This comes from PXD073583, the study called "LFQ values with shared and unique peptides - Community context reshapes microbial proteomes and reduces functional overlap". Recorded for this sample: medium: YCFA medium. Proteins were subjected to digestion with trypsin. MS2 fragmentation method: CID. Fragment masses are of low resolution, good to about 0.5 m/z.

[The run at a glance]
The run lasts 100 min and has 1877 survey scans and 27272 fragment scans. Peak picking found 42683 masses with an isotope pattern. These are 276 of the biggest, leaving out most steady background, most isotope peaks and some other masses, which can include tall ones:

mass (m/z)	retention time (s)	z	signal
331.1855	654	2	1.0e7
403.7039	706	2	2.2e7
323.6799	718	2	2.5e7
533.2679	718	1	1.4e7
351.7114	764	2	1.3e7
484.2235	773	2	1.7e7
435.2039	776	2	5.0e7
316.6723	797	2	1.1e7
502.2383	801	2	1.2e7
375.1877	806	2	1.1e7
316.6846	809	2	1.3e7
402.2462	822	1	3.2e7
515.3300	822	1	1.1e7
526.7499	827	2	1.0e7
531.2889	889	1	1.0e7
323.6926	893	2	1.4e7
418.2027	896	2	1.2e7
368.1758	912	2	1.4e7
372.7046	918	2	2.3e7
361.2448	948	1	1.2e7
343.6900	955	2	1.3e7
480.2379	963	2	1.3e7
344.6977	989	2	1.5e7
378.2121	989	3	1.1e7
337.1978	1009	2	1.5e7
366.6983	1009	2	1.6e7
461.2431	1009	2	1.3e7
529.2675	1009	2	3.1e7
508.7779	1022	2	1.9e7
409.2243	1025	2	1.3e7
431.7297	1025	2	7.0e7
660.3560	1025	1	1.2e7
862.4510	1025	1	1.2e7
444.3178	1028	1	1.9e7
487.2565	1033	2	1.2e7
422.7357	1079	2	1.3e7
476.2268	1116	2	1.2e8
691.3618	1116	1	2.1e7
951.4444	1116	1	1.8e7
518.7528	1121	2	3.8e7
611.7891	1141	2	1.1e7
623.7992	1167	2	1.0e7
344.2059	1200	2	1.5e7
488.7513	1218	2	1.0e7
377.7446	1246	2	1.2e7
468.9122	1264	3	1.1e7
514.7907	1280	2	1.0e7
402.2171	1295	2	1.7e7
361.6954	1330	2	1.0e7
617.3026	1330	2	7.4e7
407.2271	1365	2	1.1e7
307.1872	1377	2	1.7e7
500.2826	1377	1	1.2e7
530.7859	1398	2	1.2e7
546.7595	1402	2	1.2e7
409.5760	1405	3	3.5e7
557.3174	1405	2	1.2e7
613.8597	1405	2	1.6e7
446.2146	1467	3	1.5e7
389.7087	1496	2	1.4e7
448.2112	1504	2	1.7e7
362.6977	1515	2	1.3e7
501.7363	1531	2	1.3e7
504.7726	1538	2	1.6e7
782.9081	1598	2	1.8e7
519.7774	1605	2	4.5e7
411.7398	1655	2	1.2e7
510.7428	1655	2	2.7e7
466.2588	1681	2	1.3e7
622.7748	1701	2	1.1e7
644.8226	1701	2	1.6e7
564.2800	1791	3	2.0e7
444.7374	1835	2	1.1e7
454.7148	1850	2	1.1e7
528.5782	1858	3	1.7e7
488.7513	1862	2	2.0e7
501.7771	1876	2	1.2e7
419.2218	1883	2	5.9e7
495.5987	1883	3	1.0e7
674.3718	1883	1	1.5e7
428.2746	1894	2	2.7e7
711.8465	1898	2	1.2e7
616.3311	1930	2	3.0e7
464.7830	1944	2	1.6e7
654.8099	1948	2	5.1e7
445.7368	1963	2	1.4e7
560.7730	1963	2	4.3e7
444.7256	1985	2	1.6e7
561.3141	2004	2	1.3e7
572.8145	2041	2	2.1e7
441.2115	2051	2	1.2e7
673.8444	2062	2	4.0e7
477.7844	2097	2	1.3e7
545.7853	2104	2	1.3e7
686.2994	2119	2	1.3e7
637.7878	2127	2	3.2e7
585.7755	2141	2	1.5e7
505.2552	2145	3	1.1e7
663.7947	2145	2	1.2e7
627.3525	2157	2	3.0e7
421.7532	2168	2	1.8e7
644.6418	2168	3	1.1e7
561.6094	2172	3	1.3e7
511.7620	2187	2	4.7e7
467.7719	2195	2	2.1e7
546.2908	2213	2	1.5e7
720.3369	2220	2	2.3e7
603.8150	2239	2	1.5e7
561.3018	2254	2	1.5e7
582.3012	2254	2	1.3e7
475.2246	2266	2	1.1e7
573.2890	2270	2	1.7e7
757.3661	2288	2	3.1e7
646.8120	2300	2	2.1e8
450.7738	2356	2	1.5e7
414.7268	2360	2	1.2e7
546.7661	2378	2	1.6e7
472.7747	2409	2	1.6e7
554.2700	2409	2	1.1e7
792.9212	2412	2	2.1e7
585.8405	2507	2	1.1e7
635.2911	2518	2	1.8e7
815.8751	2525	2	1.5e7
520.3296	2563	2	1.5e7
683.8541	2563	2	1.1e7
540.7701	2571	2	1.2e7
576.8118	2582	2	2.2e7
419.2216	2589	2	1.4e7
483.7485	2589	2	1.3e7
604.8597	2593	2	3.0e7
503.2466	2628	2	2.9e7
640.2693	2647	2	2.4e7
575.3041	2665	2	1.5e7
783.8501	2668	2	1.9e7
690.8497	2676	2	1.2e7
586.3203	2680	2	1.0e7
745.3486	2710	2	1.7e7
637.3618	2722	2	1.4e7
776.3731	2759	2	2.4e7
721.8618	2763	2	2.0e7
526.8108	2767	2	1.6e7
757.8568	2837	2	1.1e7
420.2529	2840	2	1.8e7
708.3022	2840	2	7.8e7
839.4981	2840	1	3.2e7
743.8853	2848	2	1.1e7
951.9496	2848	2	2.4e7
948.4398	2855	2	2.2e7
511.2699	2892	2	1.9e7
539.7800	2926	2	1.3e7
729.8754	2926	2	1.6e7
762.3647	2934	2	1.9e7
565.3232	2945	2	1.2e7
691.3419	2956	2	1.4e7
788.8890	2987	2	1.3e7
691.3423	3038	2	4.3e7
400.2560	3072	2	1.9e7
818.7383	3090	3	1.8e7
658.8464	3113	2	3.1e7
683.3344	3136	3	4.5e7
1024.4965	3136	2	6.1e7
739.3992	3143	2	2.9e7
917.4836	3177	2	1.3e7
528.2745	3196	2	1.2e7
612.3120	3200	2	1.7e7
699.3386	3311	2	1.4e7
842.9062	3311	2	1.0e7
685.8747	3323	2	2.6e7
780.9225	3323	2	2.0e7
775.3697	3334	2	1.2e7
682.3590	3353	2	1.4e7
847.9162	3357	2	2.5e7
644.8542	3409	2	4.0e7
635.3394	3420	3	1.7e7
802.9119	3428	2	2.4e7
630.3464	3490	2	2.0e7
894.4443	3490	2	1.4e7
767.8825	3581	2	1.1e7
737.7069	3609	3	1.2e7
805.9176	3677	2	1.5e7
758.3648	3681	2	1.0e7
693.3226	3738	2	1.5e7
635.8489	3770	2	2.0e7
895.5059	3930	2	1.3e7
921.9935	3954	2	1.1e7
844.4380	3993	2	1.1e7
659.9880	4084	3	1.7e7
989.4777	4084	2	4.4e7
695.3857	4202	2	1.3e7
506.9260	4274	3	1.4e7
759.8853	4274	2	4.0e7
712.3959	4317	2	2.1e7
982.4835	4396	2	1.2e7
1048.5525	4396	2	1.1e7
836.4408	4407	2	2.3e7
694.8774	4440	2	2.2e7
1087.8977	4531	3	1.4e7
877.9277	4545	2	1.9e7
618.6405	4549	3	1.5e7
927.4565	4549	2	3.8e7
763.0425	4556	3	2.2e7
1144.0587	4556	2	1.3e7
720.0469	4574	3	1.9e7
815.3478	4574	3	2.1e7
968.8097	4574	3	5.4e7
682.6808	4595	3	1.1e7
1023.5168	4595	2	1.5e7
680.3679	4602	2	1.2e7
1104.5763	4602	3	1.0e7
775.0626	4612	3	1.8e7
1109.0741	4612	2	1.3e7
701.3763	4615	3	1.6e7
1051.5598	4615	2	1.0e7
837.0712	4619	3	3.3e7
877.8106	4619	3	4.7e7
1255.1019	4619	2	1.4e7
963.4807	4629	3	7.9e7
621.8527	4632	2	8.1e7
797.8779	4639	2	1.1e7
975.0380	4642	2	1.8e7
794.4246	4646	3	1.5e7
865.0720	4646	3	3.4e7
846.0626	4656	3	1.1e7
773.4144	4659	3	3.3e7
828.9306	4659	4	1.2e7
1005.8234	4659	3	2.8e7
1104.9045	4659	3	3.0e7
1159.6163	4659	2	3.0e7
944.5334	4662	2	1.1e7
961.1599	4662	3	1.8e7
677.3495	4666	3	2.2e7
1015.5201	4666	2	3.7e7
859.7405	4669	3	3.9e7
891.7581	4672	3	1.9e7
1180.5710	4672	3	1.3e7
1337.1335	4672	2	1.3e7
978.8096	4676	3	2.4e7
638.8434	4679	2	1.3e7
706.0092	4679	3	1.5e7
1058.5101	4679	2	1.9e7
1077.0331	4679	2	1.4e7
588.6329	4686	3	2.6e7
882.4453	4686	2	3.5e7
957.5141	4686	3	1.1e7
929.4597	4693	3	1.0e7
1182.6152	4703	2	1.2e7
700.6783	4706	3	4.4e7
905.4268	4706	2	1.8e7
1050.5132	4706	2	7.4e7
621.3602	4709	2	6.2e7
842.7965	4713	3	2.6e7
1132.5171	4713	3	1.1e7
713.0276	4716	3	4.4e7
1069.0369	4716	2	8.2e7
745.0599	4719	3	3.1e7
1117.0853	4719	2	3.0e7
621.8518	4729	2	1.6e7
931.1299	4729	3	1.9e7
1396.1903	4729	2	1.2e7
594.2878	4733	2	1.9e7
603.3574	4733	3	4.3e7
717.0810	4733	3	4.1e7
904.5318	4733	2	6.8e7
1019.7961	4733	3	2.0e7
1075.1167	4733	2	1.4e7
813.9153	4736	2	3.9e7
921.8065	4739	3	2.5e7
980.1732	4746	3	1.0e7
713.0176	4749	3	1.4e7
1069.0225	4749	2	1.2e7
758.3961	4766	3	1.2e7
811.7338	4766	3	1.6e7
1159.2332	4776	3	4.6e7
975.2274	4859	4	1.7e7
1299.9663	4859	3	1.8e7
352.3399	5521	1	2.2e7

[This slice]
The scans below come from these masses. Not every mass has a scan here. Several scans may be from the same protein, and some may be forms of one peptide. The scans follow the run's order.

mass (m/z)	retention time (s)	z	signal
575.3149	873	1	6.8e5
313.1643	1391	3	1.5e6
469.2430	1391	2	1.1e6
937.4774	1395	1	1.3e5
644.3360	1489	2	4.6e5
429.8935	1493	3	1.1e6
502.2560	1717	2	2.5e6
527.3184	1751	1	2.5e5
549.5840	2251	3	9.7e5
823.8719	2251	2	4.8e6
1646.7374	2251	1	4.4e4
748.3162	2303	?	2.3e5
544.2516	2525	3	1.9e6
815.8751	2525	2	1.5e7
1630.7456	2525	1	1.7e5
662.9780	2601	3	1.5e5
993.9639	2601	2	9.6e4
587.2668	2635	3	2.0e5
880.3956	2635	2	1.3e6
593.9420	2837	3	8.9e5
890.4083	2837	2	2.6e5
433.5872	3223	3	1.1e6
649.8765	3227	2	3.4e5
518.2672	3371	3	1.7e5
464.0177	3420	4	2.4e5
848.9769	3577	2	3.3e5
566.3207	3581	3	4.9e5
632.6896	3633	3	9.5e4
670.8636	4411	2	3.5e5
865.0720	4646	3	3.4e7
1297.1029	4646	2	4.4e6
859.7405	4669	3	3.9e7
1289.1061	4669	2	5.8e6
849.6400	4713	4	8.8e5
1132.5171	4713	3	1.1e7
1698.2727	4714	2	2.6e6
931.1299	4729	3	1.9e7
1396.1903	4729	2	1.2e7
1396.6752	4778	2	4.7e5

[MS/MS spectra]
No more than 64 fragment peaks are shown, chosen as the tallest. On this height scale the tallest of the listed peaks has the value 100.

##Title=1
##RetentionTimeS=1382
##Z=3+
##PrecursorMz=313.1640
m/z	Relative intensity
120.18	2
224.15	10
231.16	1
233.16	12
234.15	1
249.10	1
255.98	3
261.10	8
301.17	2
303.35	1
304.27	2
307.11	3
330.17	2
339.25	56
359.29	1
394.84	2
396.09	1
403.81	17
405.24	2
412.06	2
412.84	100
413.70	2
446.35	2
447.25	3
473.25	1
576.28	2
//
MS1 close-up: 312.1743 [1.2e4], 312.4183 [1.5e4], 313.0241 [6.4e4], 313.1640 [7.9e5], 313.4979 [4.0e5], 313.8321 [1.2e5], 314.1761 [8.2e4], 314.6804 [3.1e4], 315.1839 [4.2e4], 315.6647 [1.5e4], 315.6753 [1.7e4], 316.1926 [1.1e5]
Peptide call: IFTEYHK - 99%
What each peak is:
224.15	y3(2+)
233.16	a2
261.10	b2
307.11	precursor-H2O(3+)
339.25	y5(2+)
403.81	y6-H2O(2+)
412.84	y6(2+)
447.25	y3

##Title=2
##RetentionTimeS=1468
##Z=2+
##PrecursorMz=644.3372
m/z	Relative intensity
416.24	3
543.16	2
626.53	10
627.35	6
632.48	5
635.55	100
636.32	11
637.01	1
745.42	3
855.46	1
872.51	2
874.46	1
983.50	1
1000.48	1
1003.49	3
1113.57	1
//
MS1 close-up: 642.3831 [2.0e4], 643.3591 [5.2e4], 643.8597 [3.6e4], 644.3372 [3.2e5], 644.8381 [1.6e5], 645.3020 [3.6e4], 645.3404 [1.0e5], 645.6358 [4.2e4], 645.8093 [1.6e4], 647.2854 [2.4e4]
Peptide call: QREEISEQIR - 99%
What each peak is:
416.24	y3
543.16	b4
632.48	y5
635.55	precursor-H2O(2+)
745.42	y6
872.51	b7
874.46	y7
1000.48	b8
1003.49	y8
1113.57	b9

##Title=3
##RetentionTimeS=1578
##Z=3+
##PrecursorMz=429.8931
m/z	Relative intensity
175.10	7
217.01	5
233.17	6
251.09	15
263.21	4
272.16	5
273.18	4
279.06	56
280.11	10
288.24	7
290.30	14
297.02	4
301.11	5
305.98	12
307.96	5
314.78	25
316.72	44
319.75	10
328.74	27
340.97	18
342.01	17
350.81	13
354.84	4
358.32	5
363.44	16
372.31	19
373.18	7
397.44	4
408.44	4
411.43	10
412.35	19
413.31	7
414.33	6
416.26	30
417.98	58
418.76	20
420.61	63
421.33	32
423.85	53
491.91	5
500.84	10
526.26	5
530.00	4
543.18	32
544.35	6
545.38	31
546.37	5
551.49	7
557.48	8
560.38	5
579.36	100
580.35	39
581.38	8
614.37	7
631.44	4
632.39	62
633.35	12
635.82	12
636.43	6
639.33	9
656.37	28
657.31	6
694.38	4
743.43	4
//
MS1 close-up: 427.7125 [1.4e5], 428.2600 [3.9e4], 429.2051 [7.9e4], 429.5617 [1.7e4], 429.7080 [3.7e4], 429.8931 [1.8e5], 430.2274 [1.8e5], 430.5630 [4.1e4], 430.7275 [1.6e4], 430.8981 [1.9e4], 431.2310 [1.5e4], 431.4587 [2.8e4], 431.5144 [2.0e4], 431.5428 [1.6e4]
The same neutral mass as scan 2, in a different charge state, but 2 min later. Recurring here: scan 2's b4, y3 and y5.
Peptide call: QREEISEQIR - 99%
What each peak is:
175.10	y1
272.16	b4(2+)
288.24	y2
316.72	y5(2+)
319.75	b5-H2O(2+)
328.74	b5(2+)
363.44	b6-H2O(2+)
372.31	b6(2+)
416.26	y3
423.85	precursor-H2O(3+)
500.84	b8(2+)
526.26	b4-NH3
543.18	b4
544.35	b4+i
545.38	y4
546.37	y4+i
557.48	b9(2+)
614.37	y5-H2O
632.39	y5
633.35	y5+i
639.33	b5-NH3
656.37	b5
657.31	b5+i
743.43	b6

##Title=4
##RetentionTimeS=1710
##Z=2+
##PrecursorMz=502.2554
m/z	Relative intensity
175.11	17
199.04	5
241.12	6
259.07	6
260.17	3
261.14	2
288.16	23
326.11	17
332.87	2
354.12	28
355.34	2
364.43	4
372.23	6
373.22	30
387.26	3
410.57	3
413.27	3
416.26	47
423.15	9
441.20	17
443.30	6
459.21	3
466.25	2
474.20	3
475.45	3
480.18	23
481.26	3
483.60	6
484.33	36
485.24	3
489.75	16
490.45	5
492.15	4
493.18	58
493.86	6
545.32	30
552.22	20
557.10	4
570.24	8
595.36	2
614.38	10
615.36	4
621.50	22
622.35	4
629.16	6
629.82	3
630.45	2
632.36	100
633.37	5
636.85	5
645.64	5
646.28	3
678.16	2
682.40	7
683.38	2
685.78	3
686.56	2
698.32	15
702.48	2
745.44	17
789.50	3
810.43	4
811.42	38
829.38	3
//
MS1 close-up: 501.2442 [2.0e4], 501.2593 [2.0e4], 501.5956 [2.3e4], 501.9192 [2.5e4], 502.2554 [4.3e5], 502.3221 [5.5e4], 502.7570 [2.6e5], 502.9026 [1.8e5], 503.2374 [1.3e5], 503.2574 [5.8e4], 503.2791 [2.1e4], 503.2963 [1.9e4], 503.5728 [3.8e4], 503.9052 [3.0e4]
Against scan 3, the neutral mass is about 284.16 Da lighter. Recurring here: scan 3's y1, y2, y3, y4 and y5. Shifted by that mass: that scan's b4 to 259.07 (b2 here), b5 to 372.23 (b3 here), b6 to 459.21 (b4 here).
Peptide call: EEISEQIR - 80% / EELSEQIR - 15%
What each peak is (top candidate):
175.11	y1
241.12	b2-H2O
259.07	b2
288.16	y2
354.12	b3-H2O
372.23	b3
373.22	y6(2+)
416.26	y3
441.20	b4-H2O
459.21	b4
493.18	precursor-H2O(2+)
545.32	y4
570.24	b5-H2O
614.38	y5-H2O
632.36	y5
633.37	y5+i
698.32	b6-H2O
745.44	y6
811.42	b7-H2O
829.38	b7

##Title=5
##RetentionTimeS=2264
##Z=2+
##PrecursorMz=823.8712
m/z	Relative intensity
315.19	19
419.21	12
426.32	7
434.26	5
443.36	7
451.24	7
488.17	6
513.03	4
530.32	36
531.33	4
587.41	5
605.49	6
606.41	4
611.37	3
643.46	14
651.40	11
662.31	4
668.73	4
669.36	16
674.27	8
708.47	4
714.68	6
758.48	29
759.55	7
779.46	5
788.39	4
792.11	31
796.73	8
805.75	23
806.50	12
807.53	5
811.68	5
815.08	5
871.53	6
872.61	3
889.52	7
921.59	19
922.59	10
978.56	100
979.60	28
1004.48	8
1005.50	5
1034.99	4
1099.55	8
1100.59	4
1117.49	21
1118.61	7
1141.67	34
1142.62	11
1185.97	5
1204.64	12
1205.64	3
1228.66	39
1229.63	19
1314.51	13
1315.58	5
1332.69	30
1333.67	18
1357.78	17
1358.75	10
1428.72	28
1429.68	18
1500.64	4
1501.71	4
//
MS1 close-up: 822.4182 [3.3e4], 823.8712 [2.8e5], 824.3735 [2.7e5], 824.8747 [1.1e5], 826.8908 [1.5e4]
Peptide call: AM[+15.9949]AESYGYDISQPAK - 99%
What each peak is:
315.19	y3
419.21	b4
426.32	y4-NH3
443.36	y4
488.17	b5-H2O
530.32	y5
531.33	y5+i
643.46	y6
651.40	b6-H2O
669.36	b6
708.47	b7-H2O
758.48	y7
759.55	y7+i
779.46	y14-H2O(2+)
788.39	y14(2+)
815.08	precursor-H2O(2+)
871.53	b8-H2O
872.61	b8-H2O+i
889.52	b8
921.59	y8
922.59	y8+i
978.56	y9
979.60	y9+i
1004.48	b9
1005.50	b9+i
1099.55	b10-H2O
1100.59	b10-H2O+i
1117.49	b10
1118.61	b10+i
1141.67	y10
1142.62	y10+i
1204.64	b11
1205.64	b11+i
1228.66	y11
1229.63	y11+i
1314.51	b12-H2O
1332.69	b12
1333.67	b12+i
1357.78	y12
1358.75	y12+i
1428.72	y13
1429.68	b13
1500.64	b14
1501.71	b14+i

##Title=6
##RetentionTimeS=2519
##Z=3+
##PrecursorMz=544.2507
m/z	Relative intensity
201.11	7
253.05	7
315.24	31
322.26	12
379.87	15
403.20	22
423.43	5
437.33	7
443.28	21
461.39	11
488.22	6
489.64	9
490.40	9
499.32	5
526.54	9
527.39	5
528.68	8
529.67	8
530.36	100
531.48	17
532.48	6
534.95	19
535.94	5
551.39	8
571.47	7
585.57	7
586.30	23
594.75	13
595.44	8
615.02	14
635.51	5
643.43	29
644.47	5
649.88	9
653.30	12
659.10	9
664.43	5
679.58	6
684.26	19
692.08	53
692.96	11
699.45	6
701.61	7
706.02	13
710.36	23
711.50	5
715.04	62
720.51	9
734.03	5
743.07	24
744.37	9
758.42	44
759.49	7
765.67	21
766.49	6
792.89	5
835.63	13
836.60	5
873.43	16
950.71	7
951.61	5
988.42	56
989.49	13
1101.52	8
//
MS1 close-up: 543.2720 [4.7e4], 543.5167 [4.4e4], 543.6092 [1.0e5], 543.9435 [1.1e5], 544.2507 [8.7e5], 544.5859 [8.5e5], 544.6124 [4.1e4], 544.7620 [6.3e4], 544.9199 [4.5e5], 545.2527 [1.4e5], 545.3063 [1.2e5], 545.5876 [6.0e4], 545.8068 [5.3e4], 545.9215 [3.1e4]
Compared with scan 5, this peptide measures about 16.00 Da lighter. The peaks in common include that scan's y3, y4, y5, y6 and y7. Moved by the same mass: that scan's b4 to 403.20, b6 to 653.30, b8 to 873.43, b9 to 988.42, b10 to 1101.52.
Peptide call: AMAESYGYDISQPAK - 99%
What each peak is:
201.11	y2-NH3
315.24	y3
322.26	y6(2+)
379.87	y7(2+)
403.20	b4
437.33	b8(2+)
443.28	y4
461.39	y8(2+)
489.64	y9(2+)
530.36	y5
531.48	y5+i
551.39	b10(2+)
571.47	y10(2+)
594.75	b11(2+)
615.02	y11(2+)
643.43	y6
644.47	y6+i
649.88	b12-H2O(2+)
653.30	b6
659.10	b12(2+)
679.58	y12(2+)
706.02	y13-H2O(2+)
710.36	b7
711.50	b7+i
715.04	y13(2+)
734.03	b14-H2O(2+)
743.07	b14(2+)
758.42	y7
759.49	y7+i
873.43	b8
988.42	b9
989.49	b9+i
1101.52	b10

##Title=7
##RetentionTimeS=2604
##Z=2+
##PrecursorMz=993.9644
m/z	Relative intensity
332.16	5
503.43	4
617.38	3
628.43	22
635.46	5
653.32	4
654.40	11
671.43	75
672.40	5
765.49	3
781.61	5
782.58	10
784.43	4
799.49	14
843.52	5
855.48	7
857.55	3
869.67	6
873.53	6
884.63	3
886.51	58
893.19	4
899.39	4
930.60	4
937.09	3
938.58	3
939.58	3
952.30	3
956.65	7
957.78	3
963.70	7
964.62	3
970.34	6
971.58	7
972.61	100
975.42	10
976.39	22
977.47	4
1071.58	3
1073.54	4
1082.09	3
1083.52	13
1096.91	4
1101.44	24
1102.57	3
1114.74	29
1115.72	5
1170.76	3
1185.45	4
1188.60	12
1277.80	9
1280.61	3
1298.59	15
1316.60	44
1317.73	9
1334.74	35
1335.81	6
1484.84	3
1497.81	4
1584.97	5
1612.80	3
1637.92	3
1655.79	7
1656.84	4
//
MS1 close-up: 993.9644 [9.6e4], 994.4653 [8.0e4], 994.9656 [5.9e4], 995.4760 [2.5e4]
Compared with scan 6, this peptide measures about 356.18 Da heavier. Recurring here: that scan's b6, b8 and b10. Moved by the same mass, divided by the ion's charge: that scan's y3 to 671.43 (y6 here), y4 to 799.49 (y7 here), y5 to 886.51 (y8 here), y7 to 1114.74 (y10 here), y12(2+) to 857.55 (y15(2+) here).
Peptide call: AMAESYGYDISQPAK[+43.0058]NAK - 90%
What each peak is:
332.16	y3
503.43	y4
653.32	b6
654.40	y6-NH3
671.43	y6
672.40	y6+i
782.58	y7-NH3
799.49	y7
855.48	b8-H2O
857.55	y15(2+)
873.53	b8
886.51	y8
893.19	y16(2+)
970.34	b9-H2O
1073.54	a10
1083.52	b10-H2O
1101.44	b10
1102.57	b10+i
1114.74	y10
1115.72	y10+i
1188.60	b11
1277.80	y11
1298.59	b12-H2O
1316.60	b12
1334.74	y12
1335.81	y12+i
1497.81	y13
1637.92	b15-H2O
1655.79	b15
1656.84	b15+i

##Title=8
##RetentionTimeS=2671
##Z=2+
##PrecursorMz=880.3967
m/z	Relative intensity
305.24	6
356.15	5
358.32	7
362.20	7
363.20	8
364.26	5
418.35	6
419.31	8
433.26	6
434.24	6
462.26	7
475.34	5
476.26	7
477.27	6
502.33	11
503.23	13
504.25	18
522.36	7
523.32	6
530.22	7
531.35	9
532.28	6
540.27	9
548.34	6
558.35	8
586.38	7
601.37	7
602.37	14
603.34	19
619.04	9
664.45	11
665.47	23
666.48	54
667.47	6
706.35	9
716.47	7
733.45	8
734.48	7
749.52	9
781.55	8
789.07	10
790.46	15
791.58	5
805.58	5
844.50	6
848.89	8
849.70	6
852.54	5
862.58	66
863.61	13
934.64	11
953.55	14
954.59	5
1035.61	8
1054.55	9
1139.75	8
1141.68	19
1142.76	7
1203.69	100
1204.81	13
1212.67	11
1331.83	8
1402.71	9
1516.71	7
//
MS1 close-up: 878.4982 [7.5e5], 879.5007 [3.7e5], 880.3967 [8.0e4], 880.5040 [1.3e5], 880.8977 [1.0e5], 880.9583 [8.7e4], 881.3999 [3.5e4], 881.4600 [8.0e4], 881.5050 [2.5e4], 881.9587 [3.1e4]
Peptide call: M[+15.9949]AEEAASTYGFEVNPK - 99%
What each peak is:
358.32	y3
530.22	b5-H2O
548.34	b5
586.38	y5
601.37	b6-H2O
706.35	b7
716.47	y6-NH3
733.45	y6
790.46	y7
791.58	y7+i
953.55	y8
954.59	y8+i
1054.55	y9
1141.68	y10
1142.76	y10+i
1212.67	y11
1402.71	b13
1516.71	b14

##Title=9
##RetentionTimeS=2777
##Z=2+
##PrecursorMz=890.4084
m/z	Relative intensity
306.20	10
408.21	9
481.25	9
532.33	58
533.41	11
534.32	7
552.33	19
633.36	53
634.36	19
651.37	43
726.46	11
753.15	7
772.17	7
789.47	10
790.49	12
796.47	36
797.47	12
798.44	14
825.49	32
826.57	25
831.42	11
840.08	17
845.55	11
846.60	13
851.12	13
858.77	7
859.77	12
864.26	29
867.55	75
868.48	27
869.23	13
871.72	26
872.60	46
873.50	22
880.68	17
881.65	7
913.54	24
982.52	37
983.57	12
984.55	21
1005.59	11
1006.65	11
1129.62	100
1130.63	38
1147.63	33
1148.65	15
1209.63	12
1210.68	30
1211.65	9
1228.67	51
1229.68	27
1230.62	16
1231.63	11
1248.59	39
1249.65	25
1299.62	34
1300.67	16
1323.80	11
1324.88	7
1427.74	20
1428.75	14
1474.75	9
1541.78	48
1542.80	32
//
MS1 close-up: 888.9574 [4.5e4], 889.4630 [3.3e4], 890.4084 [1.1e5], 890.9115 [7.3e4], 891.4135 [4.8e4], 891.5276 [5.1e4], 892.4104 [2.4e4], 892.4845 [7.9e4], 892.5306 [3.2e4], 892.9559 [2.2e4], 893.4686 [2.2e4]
Peptide call: THNQAVFDAYTPEMR - 99%
What each peak is:
306.20	y2
481.25	b4
532.33	y4
533.41	y4+i
552.33	b5
633.36	y5
651.37	b6
796.47	y6
797.47	y6+i
798.44	b7
840.08	y14(2+)
867.55	y7
868.48	y7+i
913.54	b8
982.52	y8
983.57	y8+i
984.55	b9
1129.62	y9
1130.63	y9+i
1147.63	b10
1148.65	b10+i
1228.67	y10
1229.68	y10+i
1248.59	b11
1249.65	b11+i
1299.62	y11
1300.67	y11+i
1427.74	y12
1428.75	y12+i
1474.75	b13
1541.78	y13
1542.80	y13+i

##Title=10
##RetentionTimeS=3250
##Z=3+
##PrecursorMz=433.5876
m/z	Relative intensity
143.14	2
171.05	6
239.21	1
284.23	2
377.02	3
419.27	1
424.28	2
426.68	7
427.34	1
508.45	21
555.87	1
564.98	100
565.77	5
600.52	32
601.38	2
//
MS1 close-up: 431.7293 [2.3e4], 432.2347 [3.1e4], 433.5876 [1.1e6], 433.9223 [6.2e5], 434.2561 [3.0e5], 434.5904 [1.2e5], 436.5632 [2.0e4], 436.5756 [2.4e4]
Peptide call: VALYGVDHLIAK - 90%
What each peak is:
143.14	a2
171.05	b2
284.23	b3
377.02	y10(3+)
426.68	y8(2+)
508.45	y9(2+)
564.98	y10(2+)
600.52	y11(2+)

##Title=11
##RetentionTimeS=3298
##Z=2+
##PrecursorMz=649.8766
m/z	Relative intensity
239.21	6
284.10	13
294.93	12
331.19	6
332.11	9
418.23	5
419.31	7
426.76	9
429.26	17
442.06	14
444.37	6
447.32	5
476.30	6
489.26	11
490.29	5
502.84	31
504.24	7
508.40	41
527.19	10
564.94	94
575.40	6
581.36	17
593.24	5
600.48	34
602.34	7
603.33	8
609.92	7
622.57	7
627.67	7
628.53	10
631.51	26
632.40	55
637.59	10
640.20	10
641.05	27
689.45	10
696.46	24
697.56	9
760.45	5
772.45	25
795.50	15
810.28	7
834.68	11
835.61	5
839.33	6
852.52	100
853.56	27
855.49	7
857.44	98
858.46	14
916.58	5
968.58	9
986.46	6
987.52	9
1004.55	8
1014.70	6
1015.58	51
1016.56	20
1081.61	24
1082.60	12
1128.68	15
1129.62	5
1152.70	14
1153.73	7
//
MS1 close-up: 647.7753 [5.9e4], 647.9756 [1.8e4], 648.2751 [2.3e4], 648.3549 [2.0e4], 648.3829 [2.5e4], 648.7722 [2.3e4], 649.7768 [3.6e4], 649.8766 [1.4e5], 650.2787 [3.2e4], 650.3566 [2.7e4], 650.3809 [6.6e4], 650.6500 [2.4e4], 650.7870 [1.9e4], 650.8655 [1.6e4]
The same neutral mass as scan 10, at another charge. Shared peaks include scan 10's b3, y8(2+), y9(2+), y10(2+) and y11(2+).
Peptide call: VALYGVDHLIAK - 99%
What each peak is:
284.10	b3
331.19	y3
419.31	a4
426.76	y8(2+)
429.26	b4-H2O
444.37	y4
447.32	b4
476.30	a5
504.24	b5
508.40	y9(2+)
564.94	y10(2+)
575.40	a6
581.36	y5
600.48	y11(2+)
603.33	b6
641.05	precursor-H2O(2+)
696.46	y6
697.56	y6+i
795.50	y7
852.52	y8
853.56	y8+i
855.49	b8
968.58	b9
1015.58	y9
1016.56	y9+i
1081.61	b10
1082.60	b10+i
1128.68	y10
1129.62	y10+i
1152.70	b11
1153.73	b11+i

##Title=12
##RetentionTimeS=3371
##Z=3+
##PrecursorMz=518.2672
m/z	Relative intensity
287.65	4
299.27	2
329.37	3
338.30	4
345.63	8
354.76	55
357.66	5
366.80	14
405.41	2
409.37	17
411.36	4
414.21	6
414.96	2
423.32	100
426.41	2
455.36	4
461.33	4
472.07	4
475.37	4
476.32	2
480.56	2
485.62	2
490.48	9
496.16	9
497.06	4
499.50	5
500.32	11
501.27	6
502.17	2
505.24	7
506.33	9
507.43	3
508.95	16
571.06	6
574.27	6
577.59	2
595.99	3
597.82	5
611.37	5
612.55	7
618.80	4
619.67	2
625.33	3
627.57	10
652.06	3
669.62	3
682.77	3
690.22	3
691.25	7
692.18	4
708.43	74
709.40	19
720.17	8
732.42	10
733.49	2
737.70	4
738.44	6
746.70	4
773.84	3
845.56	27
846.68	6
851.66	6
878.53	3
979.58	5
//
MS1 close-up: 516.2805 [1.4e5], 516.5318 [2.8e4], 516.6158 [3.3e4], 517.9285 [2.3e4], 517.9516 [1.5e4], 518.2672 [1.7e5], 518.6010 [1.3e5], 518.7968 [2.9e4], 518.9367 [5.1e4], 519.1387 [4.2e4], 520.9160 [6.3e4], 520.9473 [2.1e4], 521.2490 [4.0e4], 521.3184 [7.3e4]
Peptide call: HSHIVTGLPDTYGR - 99%
What each peak is:
354.76	y6(2+)
366.80	b7(2+)
411.36	y7(2+)
423.32	b8(2+)
475.37	b4
490.48	y9(2+)
496.16	y4
497.06	y4+i
574.27	b5
611.37	y5
708.43	y6 or y13(2+)
732.42	b7
733.49	b7+i
845.56	b8
846.68	b8+i
878.53	y8
979.58	y9

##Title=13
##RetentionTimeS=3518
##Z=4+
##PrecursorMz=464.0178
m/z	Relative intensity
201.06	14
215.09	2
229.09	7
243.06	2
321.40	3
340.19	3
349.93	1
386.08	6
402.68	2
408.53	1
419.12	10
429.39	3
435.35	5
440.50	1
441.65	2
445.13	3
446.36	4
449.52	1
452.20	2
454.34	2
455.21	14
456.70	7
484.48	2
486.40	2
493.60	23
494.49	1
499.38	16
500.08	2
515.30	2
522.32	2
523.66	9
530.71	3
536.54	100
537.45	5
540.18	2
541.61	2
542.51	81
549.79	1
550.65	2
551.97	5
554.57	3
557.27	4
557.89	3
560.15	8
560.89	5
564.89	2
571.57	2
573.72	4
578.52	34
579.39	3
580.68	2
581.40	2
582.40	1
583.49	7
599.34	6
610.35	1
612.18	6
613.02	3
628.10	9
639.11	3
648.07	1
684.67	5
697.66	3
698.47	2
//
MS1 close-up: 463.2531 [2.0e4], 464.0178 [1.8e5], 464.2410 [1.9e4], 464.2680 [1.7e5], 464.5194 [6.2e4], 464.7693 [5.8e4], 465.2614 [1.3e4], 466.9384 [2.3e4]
Peptide call: DLEQIVGLQTDKPLKR - 99%
What each peak is:
201.06	a2
229.09	b2
340.19	b3-H2O
419.12	y11(3+)
493.60	y8(2+) or y13-H2O(3+)
536.54	y14-H2O(3+)
542.51	y14(3+)
578.52	y10(2+)
599.34	b5
628.10	y11(2+)
684.67	y12(2+)

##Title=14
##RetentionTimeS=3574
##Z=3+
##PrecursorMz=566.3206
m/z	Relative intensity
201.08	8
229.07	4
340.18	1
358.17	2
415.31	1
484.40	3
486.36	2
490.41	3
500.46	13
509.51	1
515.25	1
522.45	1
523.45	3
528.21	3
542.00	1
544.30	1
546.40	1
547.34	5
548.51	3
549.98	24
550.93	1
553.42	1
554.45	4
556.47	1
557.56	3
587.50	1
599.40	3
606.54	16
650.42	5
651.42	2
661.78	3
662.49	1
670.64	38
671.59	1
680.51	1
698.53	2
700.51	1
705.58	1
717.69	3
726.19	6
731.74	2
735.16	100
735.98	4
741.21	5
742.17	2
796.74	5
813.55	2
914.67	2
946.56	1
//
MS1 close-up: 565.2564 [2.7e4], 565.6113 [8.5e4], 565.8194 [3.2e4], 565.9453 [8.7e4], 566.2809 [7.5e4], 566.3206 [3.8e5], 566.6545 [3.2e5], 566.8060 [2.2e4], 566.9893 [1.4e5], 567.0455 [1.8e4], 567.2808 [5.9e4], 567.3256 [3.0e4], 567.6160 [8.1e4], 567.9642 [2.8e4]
Compared with scan 13, the neutral mass is about 156.10 Da lighter. Recurring here: that scan's b2 and b5. Shifted by that mass, divided by the ion's charge: scan 13's y10(2+) to 500.46 (y9(2+) here), y11(2+) to 549.98 (y10(2+) here), y12(2+) to 606.54 (y11(2+) here).
Peptide call: DLEQIVGLQTDKPLK - 99%
What each peak is:
201.08	a2
229.07	b2
358.17	b3
500.46	y9(2+)
528.21	y14(3+)
549.98	y10(2+)
599.40	b5
606.54	y11(2+)
670.64	y12(2+)
735.16	y13(2+)

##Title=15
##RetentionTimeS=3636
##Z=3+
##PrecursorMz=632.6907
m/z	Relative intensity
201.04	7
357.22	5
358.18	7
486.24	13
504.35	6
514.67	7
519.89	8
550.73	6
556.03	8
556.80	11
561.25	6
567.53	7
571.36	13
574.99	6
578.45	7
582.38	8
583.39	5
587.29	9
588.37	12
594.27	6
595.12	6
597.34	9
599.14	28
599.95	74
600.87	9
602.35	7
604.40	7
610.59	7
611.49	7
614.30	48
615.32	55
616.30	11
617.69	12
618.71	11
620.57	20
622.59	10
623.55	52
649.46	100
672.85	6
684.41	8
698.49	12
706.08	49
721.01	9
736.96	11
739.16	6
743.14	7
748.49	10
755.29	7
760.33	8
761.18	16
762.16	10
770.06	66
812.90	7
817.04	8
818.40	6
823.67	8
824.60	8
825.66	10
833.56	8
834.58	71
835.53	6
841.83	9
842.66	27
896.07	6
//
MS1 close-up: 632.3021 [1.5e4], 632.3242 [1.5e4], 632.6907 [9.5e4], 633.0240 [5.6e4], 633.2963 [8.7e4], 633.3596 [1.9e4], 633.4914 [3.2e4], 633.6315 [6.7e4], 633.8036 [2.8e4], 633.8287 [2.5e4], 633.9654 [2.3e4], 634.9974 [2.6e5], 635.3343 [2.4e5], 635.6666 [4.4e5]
Peptide call: DLEQIVGLQTDK[+43.0058]PLKR - 50% / DLEQIVGLQTDKPLK[+43.0058]R - 35%
What each peak is (top candidate):
201.04	a2
358.18	b3
486.24	b4
556.80	y14(3+)
571.36	y9(2+) or a5
582.38	b5-NH3
599.14	b5
599.95	y10(2+)
649.46	y11(2+)
684.41	y5
698.49	b6
706.08	y12(2+)
755.29	b7
761.18	y13-H2O(2+)
770.06	y13(2+)
825.66	y14-H2O(2+)
834.58	y14(2+)

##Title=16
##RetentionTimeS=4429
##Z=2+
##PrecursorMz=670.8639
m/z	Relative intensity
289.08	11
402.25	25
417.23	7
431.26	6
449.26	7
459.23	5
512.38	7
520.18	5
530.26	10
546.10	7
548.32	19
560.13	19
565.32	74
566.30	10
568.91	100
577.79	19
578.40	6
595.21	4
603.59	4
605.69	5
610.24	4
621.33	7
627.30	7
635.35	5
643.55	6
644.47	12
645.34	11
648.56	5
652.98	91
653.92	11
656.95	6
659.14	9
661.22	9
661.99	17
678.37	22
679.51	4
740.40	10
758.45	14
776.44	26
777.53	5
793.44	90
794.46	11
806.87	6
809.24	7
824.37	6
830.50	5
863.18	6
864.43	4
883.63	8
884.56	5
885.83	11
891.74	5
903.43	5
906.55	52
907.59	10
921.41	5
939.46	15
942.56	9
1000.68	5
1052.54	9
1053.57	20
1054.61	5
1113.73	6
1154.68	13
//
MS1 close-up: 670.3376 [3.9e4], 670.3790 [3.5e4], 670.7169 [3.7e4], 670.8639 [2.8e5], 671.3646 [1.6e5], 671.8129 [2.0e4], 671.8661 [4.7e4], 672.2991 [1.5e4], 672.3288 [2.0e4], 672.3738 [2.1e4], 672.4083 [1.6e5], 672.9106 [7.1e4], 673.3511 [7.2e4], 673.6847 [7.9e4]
Peptide call: VSTFLDIYINR - 99%
What each peak is:
289.08	y2
402.25	y3
417.23	b4-H2O
530.26	b5-H2O
548.32	b5
565.32	y4
566.30	y4+i
568.91	y9-H2O(2+)
577.79	y9(2+)
621.33	y10(2+)
635.35	a6
661.99	precursor-H2O(2+)
678.37	y5
679.51	y5+i
758.45	b7-H2O
776.44	b7
777.53	b7+i
793.44	y6
794.46	y6+i
906.55	y7
907.59	y7+i
921.41	b8-H2O
939.46	b8
1052.54	b9
1053.57	y8
1054.61	y8+i
1154.68	y9

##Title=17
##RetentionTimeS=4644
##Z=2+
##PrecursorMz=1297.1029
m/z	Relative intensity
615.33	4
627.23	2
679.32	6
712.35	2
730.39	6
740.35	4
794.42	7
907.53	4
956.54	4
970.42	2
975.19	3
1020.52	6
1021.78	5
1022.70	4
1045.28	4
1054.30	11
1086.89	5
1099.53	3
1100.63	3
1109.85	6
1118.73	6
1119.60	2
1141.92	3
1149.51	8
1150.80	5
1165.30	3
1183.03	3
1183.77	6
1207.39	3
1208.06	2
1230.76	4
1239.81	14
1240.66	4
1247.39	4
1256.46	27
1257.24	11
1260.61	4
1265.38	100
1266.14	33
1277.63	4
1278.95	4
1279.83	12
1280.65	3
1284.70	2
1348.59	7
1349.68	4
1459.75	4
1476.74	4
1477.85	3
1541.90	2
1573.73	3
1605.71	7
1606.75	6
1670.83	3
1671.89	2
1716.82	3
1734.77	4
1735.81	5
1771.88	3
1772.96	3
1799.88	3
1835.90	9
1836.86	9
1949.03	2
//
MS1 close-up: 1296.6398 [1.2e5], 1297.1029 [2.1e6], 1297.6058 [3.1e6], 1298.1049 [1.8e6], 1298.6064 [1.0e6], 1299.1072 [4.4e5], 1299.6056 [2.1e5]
Peptide call: DIEEGTLTEEQAQELIDHFTM[+15.9949]K - 98%
What each peak is:
627.23	b6-H2O
679.32	y5
730.39	a7
740.35	b7-H2O
794.42	y6
907.53	y7
970.42	b9-H2O
975.19	y16(2+)
1020.52	y8
1054.30	y18(2+)
1099.53	b10-H2O
1118.73	y19(2+)
1149.51	y9
1183.03	y20(2+)
1239.81	y21(2+)
1260.61	y10-NH3
1277.63	y10
1348.59	y11
1349.68	y11+i
1459.75	y12-NH3
1476.74	y12
1477.85	y12+i
1573.73	b14
1605.71	y13
1606.75	y13+i
1716.82	y14-H2O
1734.77	y14
1735.81	y14+i
1771.88	a16
1799.88	b16
1835.90	y15
1836.86	y15+i
1949.03	y16

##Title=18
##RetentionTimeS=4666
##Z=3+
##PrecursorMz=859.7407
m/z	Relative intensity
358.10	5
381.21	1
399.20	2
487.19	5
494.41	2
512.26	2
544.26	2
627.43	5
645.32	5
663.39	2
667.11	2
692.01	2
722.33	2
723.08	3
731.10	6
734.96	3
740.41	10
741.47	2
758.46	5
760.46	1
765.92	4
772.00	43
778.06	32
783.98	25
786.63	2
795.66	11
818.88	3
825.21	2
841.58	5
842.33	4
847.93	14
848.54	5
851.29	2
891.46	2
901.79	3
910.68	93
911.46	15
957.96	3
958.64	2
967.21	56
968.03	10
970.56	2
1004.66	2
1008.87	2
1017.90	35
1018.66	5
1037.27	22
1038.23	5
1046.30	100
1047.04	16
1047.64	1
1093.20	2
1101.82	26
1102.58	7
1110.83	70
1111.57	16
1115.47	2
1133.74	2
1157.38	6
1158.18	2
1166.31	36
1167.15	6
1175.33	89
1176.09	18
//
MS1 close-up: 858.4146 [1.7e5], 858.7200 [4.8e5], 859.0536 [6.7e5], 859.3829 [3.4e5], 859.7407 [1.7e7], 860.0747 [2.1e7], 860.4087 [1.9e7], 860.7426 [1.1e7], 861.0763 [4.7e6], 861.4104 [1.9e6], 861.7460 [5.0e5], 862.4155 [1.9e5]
Compared with scan 17, the neutral mass is about 15.99 Da lighter. Shifted by that mass, divided by the ion's charge: that scan's y5 to 663.39, y9 to 1133.74, y16(2+) to 967.21, y18(2+) to 1046.30, y19(2+) to 1110.83.
Peptide call: DIEEGTLTEEQAQELIDHFTMK - 99%
What each peak is:
358.10	b3
487.19	b4
544.26	b5
663.39	y5
731.10	y12(2+)
740.41	b7-H2O
741.47	b7-H2O+i
758.46	b7
783.98	y20(3+)
795.66	y13(2+)
910.68	y15(2+)
967.21	y16(2+)
1017.90	y17(2+)
1037.27	y18-H2O(2+)
1046.30	y18(2+)
1101.82	y19-H2O(2+)
1110.83	y19(2+)
1133.74	y9
1175.33	y20(2+)

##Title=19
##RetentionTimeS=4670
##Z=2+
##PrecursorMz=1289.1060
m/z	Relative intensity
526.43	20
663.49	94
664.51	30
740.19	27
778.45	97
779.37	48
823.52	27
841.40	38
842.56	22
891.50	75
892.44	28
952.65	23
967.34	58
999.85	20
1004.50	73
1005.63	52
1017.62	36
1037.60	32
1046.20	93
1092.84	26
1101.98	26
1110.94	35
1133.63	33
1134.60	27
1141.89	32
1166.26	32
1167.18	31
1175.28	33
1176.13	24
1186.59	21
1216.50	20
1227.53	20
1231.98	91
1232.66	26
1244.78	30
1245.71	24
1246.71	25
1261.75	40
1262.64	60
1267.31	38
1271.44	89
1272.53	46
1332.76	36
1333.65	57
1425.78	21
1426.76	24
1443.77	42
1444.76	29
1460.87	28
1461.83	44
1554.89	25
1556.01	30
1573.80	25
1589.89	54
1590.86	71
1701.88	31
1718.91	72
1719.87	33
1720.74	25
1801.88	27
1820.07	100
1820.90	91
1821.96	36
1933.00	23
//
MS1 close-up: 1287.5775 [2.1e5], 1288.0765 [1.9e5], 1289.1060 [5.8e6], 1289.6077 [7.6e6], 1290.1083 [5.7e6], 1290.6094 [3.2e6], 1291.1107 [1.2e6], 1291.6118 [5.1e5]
Same neutral mass as scan 18, at another charge and at about the same time. The peaks in common include that scan's y5, y9, y16(2+), y17(2+), y18(2+), y19(2+) and y20(2+).
Peptide call: DIEEGTLTEEQAQELIDHFTMK - 99%
What each peak is:
526.43	y4
663.49	y5
664.51	y5+i
778.45	y6
779.37	y6+i
841.40	b8-H2O
842.56	b8-H2O+i
891.50	y7
892.44	y7+i
967.34	y16(2+)
1004.50	y8
1005.63	y8+i
1017.62	y17(2+)
1046.20	y18(2+)
1110.94	y19(2+)
1133.63	y9
1134.60	y9+i
1175.28	y20(2+)
1231.98	y21(2+)
1244.78	y10-NH3
1261.75	y10
1332.76	y11
1426.76	b13-H2O
1444.76	b13
1460.87	y12
1573.80	b14
1589.89	y13
1718.91	y14
1719.87	y14+i
1801.88	y15-H2O
1820.07	y15
1820.90	y15+i
1933.00	y16

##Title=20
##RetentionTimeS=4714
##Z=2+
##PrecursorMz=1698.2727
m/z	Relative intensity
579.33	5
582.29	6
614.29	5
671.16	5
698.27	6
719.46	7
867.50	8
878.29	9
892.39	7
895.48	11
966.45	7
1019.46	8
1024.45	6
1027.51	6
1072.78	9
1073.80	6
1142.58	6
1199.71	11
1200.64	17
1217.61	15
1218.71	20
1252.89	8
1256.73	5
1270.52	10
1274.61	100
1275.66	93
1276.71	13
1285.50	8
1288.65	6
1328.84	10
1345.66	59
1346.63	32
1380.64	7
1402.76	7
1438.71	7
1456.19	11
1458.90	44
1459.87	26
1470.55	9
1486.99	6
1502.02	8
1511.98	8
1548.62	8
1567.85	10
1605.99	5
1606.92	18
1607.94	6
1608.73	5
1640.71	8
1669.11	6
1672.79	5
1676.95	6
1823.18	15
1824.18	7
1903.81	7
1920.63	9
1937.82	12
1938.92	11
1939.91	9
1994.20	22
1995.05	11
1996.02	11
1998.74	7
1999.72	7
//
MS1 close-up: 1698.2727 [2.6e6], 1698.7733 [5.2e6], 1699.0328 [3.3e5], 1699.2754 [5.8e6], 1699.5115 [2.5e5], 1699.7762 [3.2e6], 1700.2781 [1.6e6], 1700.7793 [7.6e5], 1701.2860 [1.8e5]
Peptide call: DFIQNNYTQYDGDESFLAGPTQATDTLWGK - 90%
What each peak is:
719.46	y6
867.50	a7
878.29	b7-NH3
895.48	b7
1019.46	y9
1199.71	y11-H2O
1200.64	y11-NH3 or y22(2+)
1217.61	y11
1256.73	y12-H2O
1270.52	b10-NH3
1274.61	y12
1275.66	y12+i
1328.84	y13-NH3
1345.66	y13
1346.63	y13+i
1380.64	y25-H2O(2+)
1402.76	b11
1458.90	y14
1459.87	y14+i
1502.02	y27-H2O(2+)
1605.99	y15
1640.71	y29(2+)
1937.82	b16
1938.92	b16+i
1994.20	y19
1995.05	y19+i

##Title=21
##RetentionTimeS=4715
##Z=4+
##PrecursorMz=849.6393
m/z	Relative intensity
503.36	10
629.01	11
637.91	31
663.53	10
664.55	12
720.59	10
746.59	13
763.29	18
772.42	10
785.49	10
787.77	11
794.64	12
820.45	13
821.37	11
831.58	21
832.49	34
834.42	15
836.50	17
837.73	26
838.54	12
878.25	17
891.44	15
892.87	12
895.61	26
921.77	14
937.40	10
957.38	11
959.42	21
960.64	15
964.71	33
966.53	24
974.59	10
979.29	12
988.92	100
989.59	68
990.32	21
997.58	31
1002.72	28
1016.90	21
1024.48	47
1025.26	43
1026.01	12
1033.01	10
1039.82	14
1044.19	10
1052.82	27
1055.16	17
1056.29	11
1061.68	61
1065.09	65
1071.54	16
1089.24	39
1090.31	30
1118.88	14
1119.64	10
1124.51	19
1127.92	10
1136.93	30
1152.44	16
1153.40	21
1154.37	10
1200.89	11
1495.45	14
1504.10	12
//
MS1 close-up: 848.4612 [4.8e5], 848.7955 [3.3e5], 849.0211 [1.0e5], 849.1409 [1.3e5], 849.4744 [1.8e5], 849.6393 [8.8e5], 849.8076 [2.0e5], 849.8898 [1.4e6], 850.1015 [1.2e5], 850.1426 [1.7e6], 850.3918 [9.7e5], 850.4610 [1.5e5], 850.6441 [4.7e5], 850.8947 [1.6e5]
Peptide call: DFIQNNYTQYDGDESFLAGPTQATDTLWGK - 90%
What each peak is:
503.36	y4
637.91	y12(2+)
820.45	y7
891.44	y8
997.58	y19(2+)
1026.01	b17(2+)
1055.16	y20(2+)
1061.68	b18(2+)
1124.51	b9
1136.93	y21(2+)
1200.89	y22(2+)

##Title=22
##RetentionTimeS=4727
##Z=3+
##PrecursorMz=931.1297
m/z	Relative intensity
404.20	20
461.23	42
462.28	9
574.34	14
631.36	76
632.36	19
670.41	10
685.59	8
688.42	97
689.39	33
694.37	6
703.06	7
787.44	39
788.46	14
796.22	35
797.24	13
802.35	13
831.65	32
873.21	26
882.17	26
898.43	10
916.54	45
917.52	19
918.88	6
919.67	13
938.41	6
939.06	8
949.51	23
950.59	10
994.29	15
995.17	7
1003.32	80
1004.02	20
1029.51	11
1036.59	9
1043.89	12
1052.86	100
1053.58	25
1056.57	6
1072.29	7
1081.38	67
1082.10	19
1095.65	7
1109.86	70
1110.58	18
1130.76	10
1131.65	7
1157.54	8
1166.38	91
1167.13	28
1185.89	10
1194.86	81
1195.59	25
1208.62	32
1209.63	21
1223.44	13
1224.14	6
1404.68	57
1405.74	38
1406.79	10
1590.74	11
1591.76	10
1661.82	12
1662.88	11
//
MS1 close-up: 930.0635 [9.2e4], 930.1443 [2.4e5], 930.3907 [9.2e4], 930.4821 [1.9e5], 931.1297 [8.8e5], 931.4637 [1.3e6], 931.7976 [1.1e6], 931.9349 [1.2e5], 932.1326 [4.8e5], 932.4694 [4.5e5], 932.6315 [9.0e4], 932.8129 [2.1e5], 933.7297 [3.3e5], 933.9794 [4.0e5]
Peptide call: IPSYNNLFSGDPVWATLEVGGLGGDGR - 99%
What each peak is:
404.20	y4
461.23	y5 or b4
574.34	y6
631.36	y7
632.36	y7+i
670.41	y8-H2O
685.59	y14-H2O(2+)
688.42	y8
703.06	b13(2+)
787.44	y9
788.46	y9+i
796.22	b14(2+)
802.35	b7
831.65	b15(2+)
882.17	b16(2+)
898.43	y10-H2O
916.54	y10
917.52	y10+i
938.41	b17(2+)
949.51	b8
950.59	b8+i
994.29	b18-H2O(2+)
1003.32	b18(2+)
1029.51	y11
1036.59	b9
1052.86	b19(2+)
1072.29	b20-H2O(2+)
1081.38	b20(2+)
1109.86	b21(2+)
1130.76	y12
1131.65	y12+i
1166.38	y23(2+) or b22(2+)
1185.89	b23-H2O(2+)
1194.86	b23(2+)
1208.62	b11
1209.63	b11+i
1223.44	b24(2+)
1404.68	b13
1405.74	b13+i
1590.74	b14
1591.76	b14+i
1661.82	b15
1662.88	b15+i

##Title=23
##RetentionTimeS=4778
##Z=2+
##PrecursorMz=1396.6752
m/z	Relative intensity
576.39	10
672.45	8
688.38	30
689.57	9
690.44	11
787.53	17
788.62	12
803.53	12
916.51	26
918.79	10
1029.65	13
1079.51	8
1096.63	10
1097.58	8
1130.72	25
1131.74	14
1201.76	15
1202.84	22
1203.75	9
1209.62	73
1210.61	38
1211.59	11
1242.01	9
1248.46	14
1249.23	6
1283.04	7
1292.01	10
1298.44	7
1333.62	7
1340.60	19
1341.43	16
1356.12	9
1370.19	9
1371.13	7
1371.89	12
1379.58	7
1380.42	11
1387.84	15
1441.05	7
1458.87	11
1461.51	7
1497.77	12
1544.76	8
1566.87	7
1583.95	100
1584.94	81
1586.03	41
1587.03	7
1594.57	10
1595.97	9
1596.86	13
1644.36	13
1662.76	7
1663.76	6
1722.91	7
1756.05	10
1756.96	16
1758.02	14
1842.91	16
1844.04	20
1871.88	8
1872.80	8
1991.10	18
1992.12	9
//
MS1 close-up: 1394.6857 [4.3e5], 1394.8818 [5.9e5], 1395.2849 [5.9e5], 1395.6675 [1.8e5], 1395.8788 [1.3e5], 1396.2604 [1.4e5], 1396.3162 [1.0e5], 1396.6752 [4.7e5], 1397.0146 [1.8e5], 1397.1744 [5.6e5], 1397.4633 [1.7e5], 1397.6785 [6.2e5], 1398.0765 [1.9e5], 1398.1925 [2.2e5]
Against scan 22, this peptide measures about 0.97 Da heavier. Shared peaks include scan 22's y8, y9, y10, y11 and y12.
Peptide call: IPSYN[+0.9840]NLFSGDPVWATLEVGGLGGDGR - 55% / IPSYNN[+0.9840]LFSGDPVWATLEVGGLGGDGR - 35%
What each peak is (top candidate):
576.39	b5
672.45	b6-H2O
688.38	y8
689.57	y8+i
690.44	b6
787.53	y9
803.53	b7
916.51	y10
1029.65	y11
1130.72	y12
1131.74	y12+i
1201.76	y13
1209.62	b11
1210.61	b11+i
1248.46	y24(2+)
1292.01	y25(2+)
1566.87	y16-NH3
1583.95	y16
1584.94	y16+i
1662.76	b15
1663.76	b15+i
1756.05	y18
1842.91	y19
1844.04	y19+i

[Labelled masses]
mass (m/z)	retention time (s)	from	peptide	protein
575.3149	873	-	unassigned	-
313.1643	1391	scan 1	IFTEYHK	Formate acetyltransferase (A0A1M5ZWD1)
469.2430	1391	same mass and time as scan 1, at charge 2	IFTEYHK	Formate acetyltransferase (A0A1M5ZWD1)
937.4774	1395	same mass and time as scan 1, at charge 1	IFTEYHK	Formate acetyltransferase (A0A1M5ZWD1)
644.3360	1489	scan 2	QREEISEQIR	Formate acetyltransferase (A0A1M5ZWD1)
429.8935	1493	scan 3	QREEISEQIR	Formate acetyltransferase (A0A1M5ZWD1)
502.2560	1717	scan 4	EEISEQIR (I or L uncertain)	Formate acetyltransferase (A0A1M5ZWD1)
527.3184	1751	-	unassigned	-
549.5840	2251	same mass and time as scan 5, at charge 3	AM[+15.9949]AESYGYDISQPAK	Formate acetyltransferase (A0A1M5ZWD1)
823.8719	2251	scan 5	AM[+15.9949]AESYGYDISQPAK	Formate acetyltransferase (A0A1M5ZWD1)
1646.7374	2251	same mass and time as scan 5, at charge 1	AM[+15.9949]AESYGYDISQPAK	Formate acetyltransferase (A0A1M5ZWD1)
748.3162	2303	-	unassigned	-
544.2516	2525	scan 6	AMAESYGYDISQPAK	Formate acetyltransferase (A0A1M5ZWD1)
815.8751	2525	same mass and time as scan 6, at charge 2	AMAESYGYDISQPAK	Formate acetyltransferase (A0A1M5ZWD1)
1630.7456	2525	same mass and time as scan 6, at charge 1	AMAESYGYDISQPAK	Formate acetyltransferase (A0A1M5ZWD1)
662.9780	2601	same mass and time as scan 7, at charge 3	AMAESYGYDISQPAK[+43.0058]NAK	Formate acetyltransferase (A0A1M5ZWD1)
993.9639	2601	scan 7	AMAESYGYDISQPAK[+43.0058]NAK	Formate acetyltransferase (A0A1M5ZWD1)
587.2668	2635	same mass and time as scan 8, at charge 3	M[+15.9949]AEEAASTYGFEVNPK	Formate acetyltransferase (A0A1M5ZWD1)
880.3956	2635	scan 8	M[+15.9949]AEEAASTYGFEVNPK	Formate acetyltransferase (A0A1M5ZWD1)
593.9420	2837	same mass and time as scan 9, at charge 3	THNQAVFDAYTPEMR	Formate acetyltransferase (A0A1M5ZWD1)
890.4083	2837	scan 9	THNQAVFDAYTPEMR	Formate acetyltransferase (A0A1M5ZWD1)
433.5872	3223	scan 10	VALYGVDHLIAK	Formate acetyltransferase (A0A1M5ZWD1)
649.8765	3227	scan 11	VALYGVDHLIAK	Formate acetyltransferase (A0A1M5ZWD1)
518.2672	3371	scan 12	HSHIVTGLPDTYGR	Formate acetyltransferase (A0A1M5ZWD1)
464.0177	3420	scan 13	DLEQIVGLQTDKPLKR	Formate acetyltransferase (A0A1M5ZWD1)
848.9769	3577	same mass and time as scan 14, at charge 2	DLEQIVGLQTDKPLK	Formate acetyltransferase (A0A1M5ZWD1)
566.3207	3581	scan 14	DLEQIVGLQTDKPLK	Formate acetyltransferase (A0A1M5ZWD1)
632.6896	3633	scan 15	DLEQIVGLQTDK[+43.0058]PLKR (site uncertain)	Formate acetyltransferase (A0A1M5ZWD1)
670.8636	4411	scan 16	VSTFLDIYINR	Formate acetyltransferase (A0A1M5ZWD1)
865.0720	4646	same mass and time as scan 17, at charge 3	DIEEGTLTEEQAQELIDHFTM[+15.9949]K	Formate acetyltransferase (A0A1M5ZWD1)
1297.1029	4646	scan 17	DIEEGTLTEEQAQELIDHFTM[+15.9949]K	Formate acetyltransferase (A0A1M5ZWD1)
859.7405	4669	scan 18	DIEEGTLTEEQAQELIDHFTMK	Formate acetyltransferase (A0A1M5ZWD1)
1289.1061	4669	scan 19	DIEEGTLTEEQAQELIDHFTMK	Formate acetyltransferase (A0A1M5ZWD1)
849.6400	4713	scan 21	DFIQNNYTQYDGDESFLAGPTQATDTLWGK	Formate acetyltransferase (A0A1M5ZWD1)
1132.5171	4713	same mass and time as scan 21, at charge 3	DFIQNNYTQYDGDESFLAGPTQATDTLWGK	Formate acetyltransferase (A0A1M5ZWD1)
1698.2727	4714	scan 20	DFIQNNYTQYDGDESFLAGPTQATDTLWGK	Formate acetyltransferase (A0A1M5ZWD1)
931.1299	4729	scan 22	IPSYNNLFSGDPVWATLEVGGLGGDGR	Formate acetyltransferase (A0A1M5ZWD1)
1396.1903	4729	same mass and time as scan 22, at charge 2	IPSYNNLFSGDPVWATLEVGGLGGDGR	Formate acetyltransferase (A0A1M5ZWD1)
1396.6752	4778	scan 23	IPSYN[+0.9840]NLFSGDPVWATLEVGGLGGDGR (site uncertain)	Formate acetyltransferase (A0A1M5ZWD1)

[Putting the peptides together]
- Scans 1, 2, 3, 4, 5, 6, 7, 8, 9, 10, 11, 12, 13, 14, 15, 16, 17, 18, 19, 20, 21, 22 and 23: 15 peptides of Formate acetyltransferase (SAMN02745229_02783, A0A1M5ZWD1, Butyrivibrio fibrisolvens). These scans cover residues 31-60, 99-114, 124-139, 143-164, 168-181, 191-202, 222-231, 238-255, 282-314 and 323-349 of its 764 residues.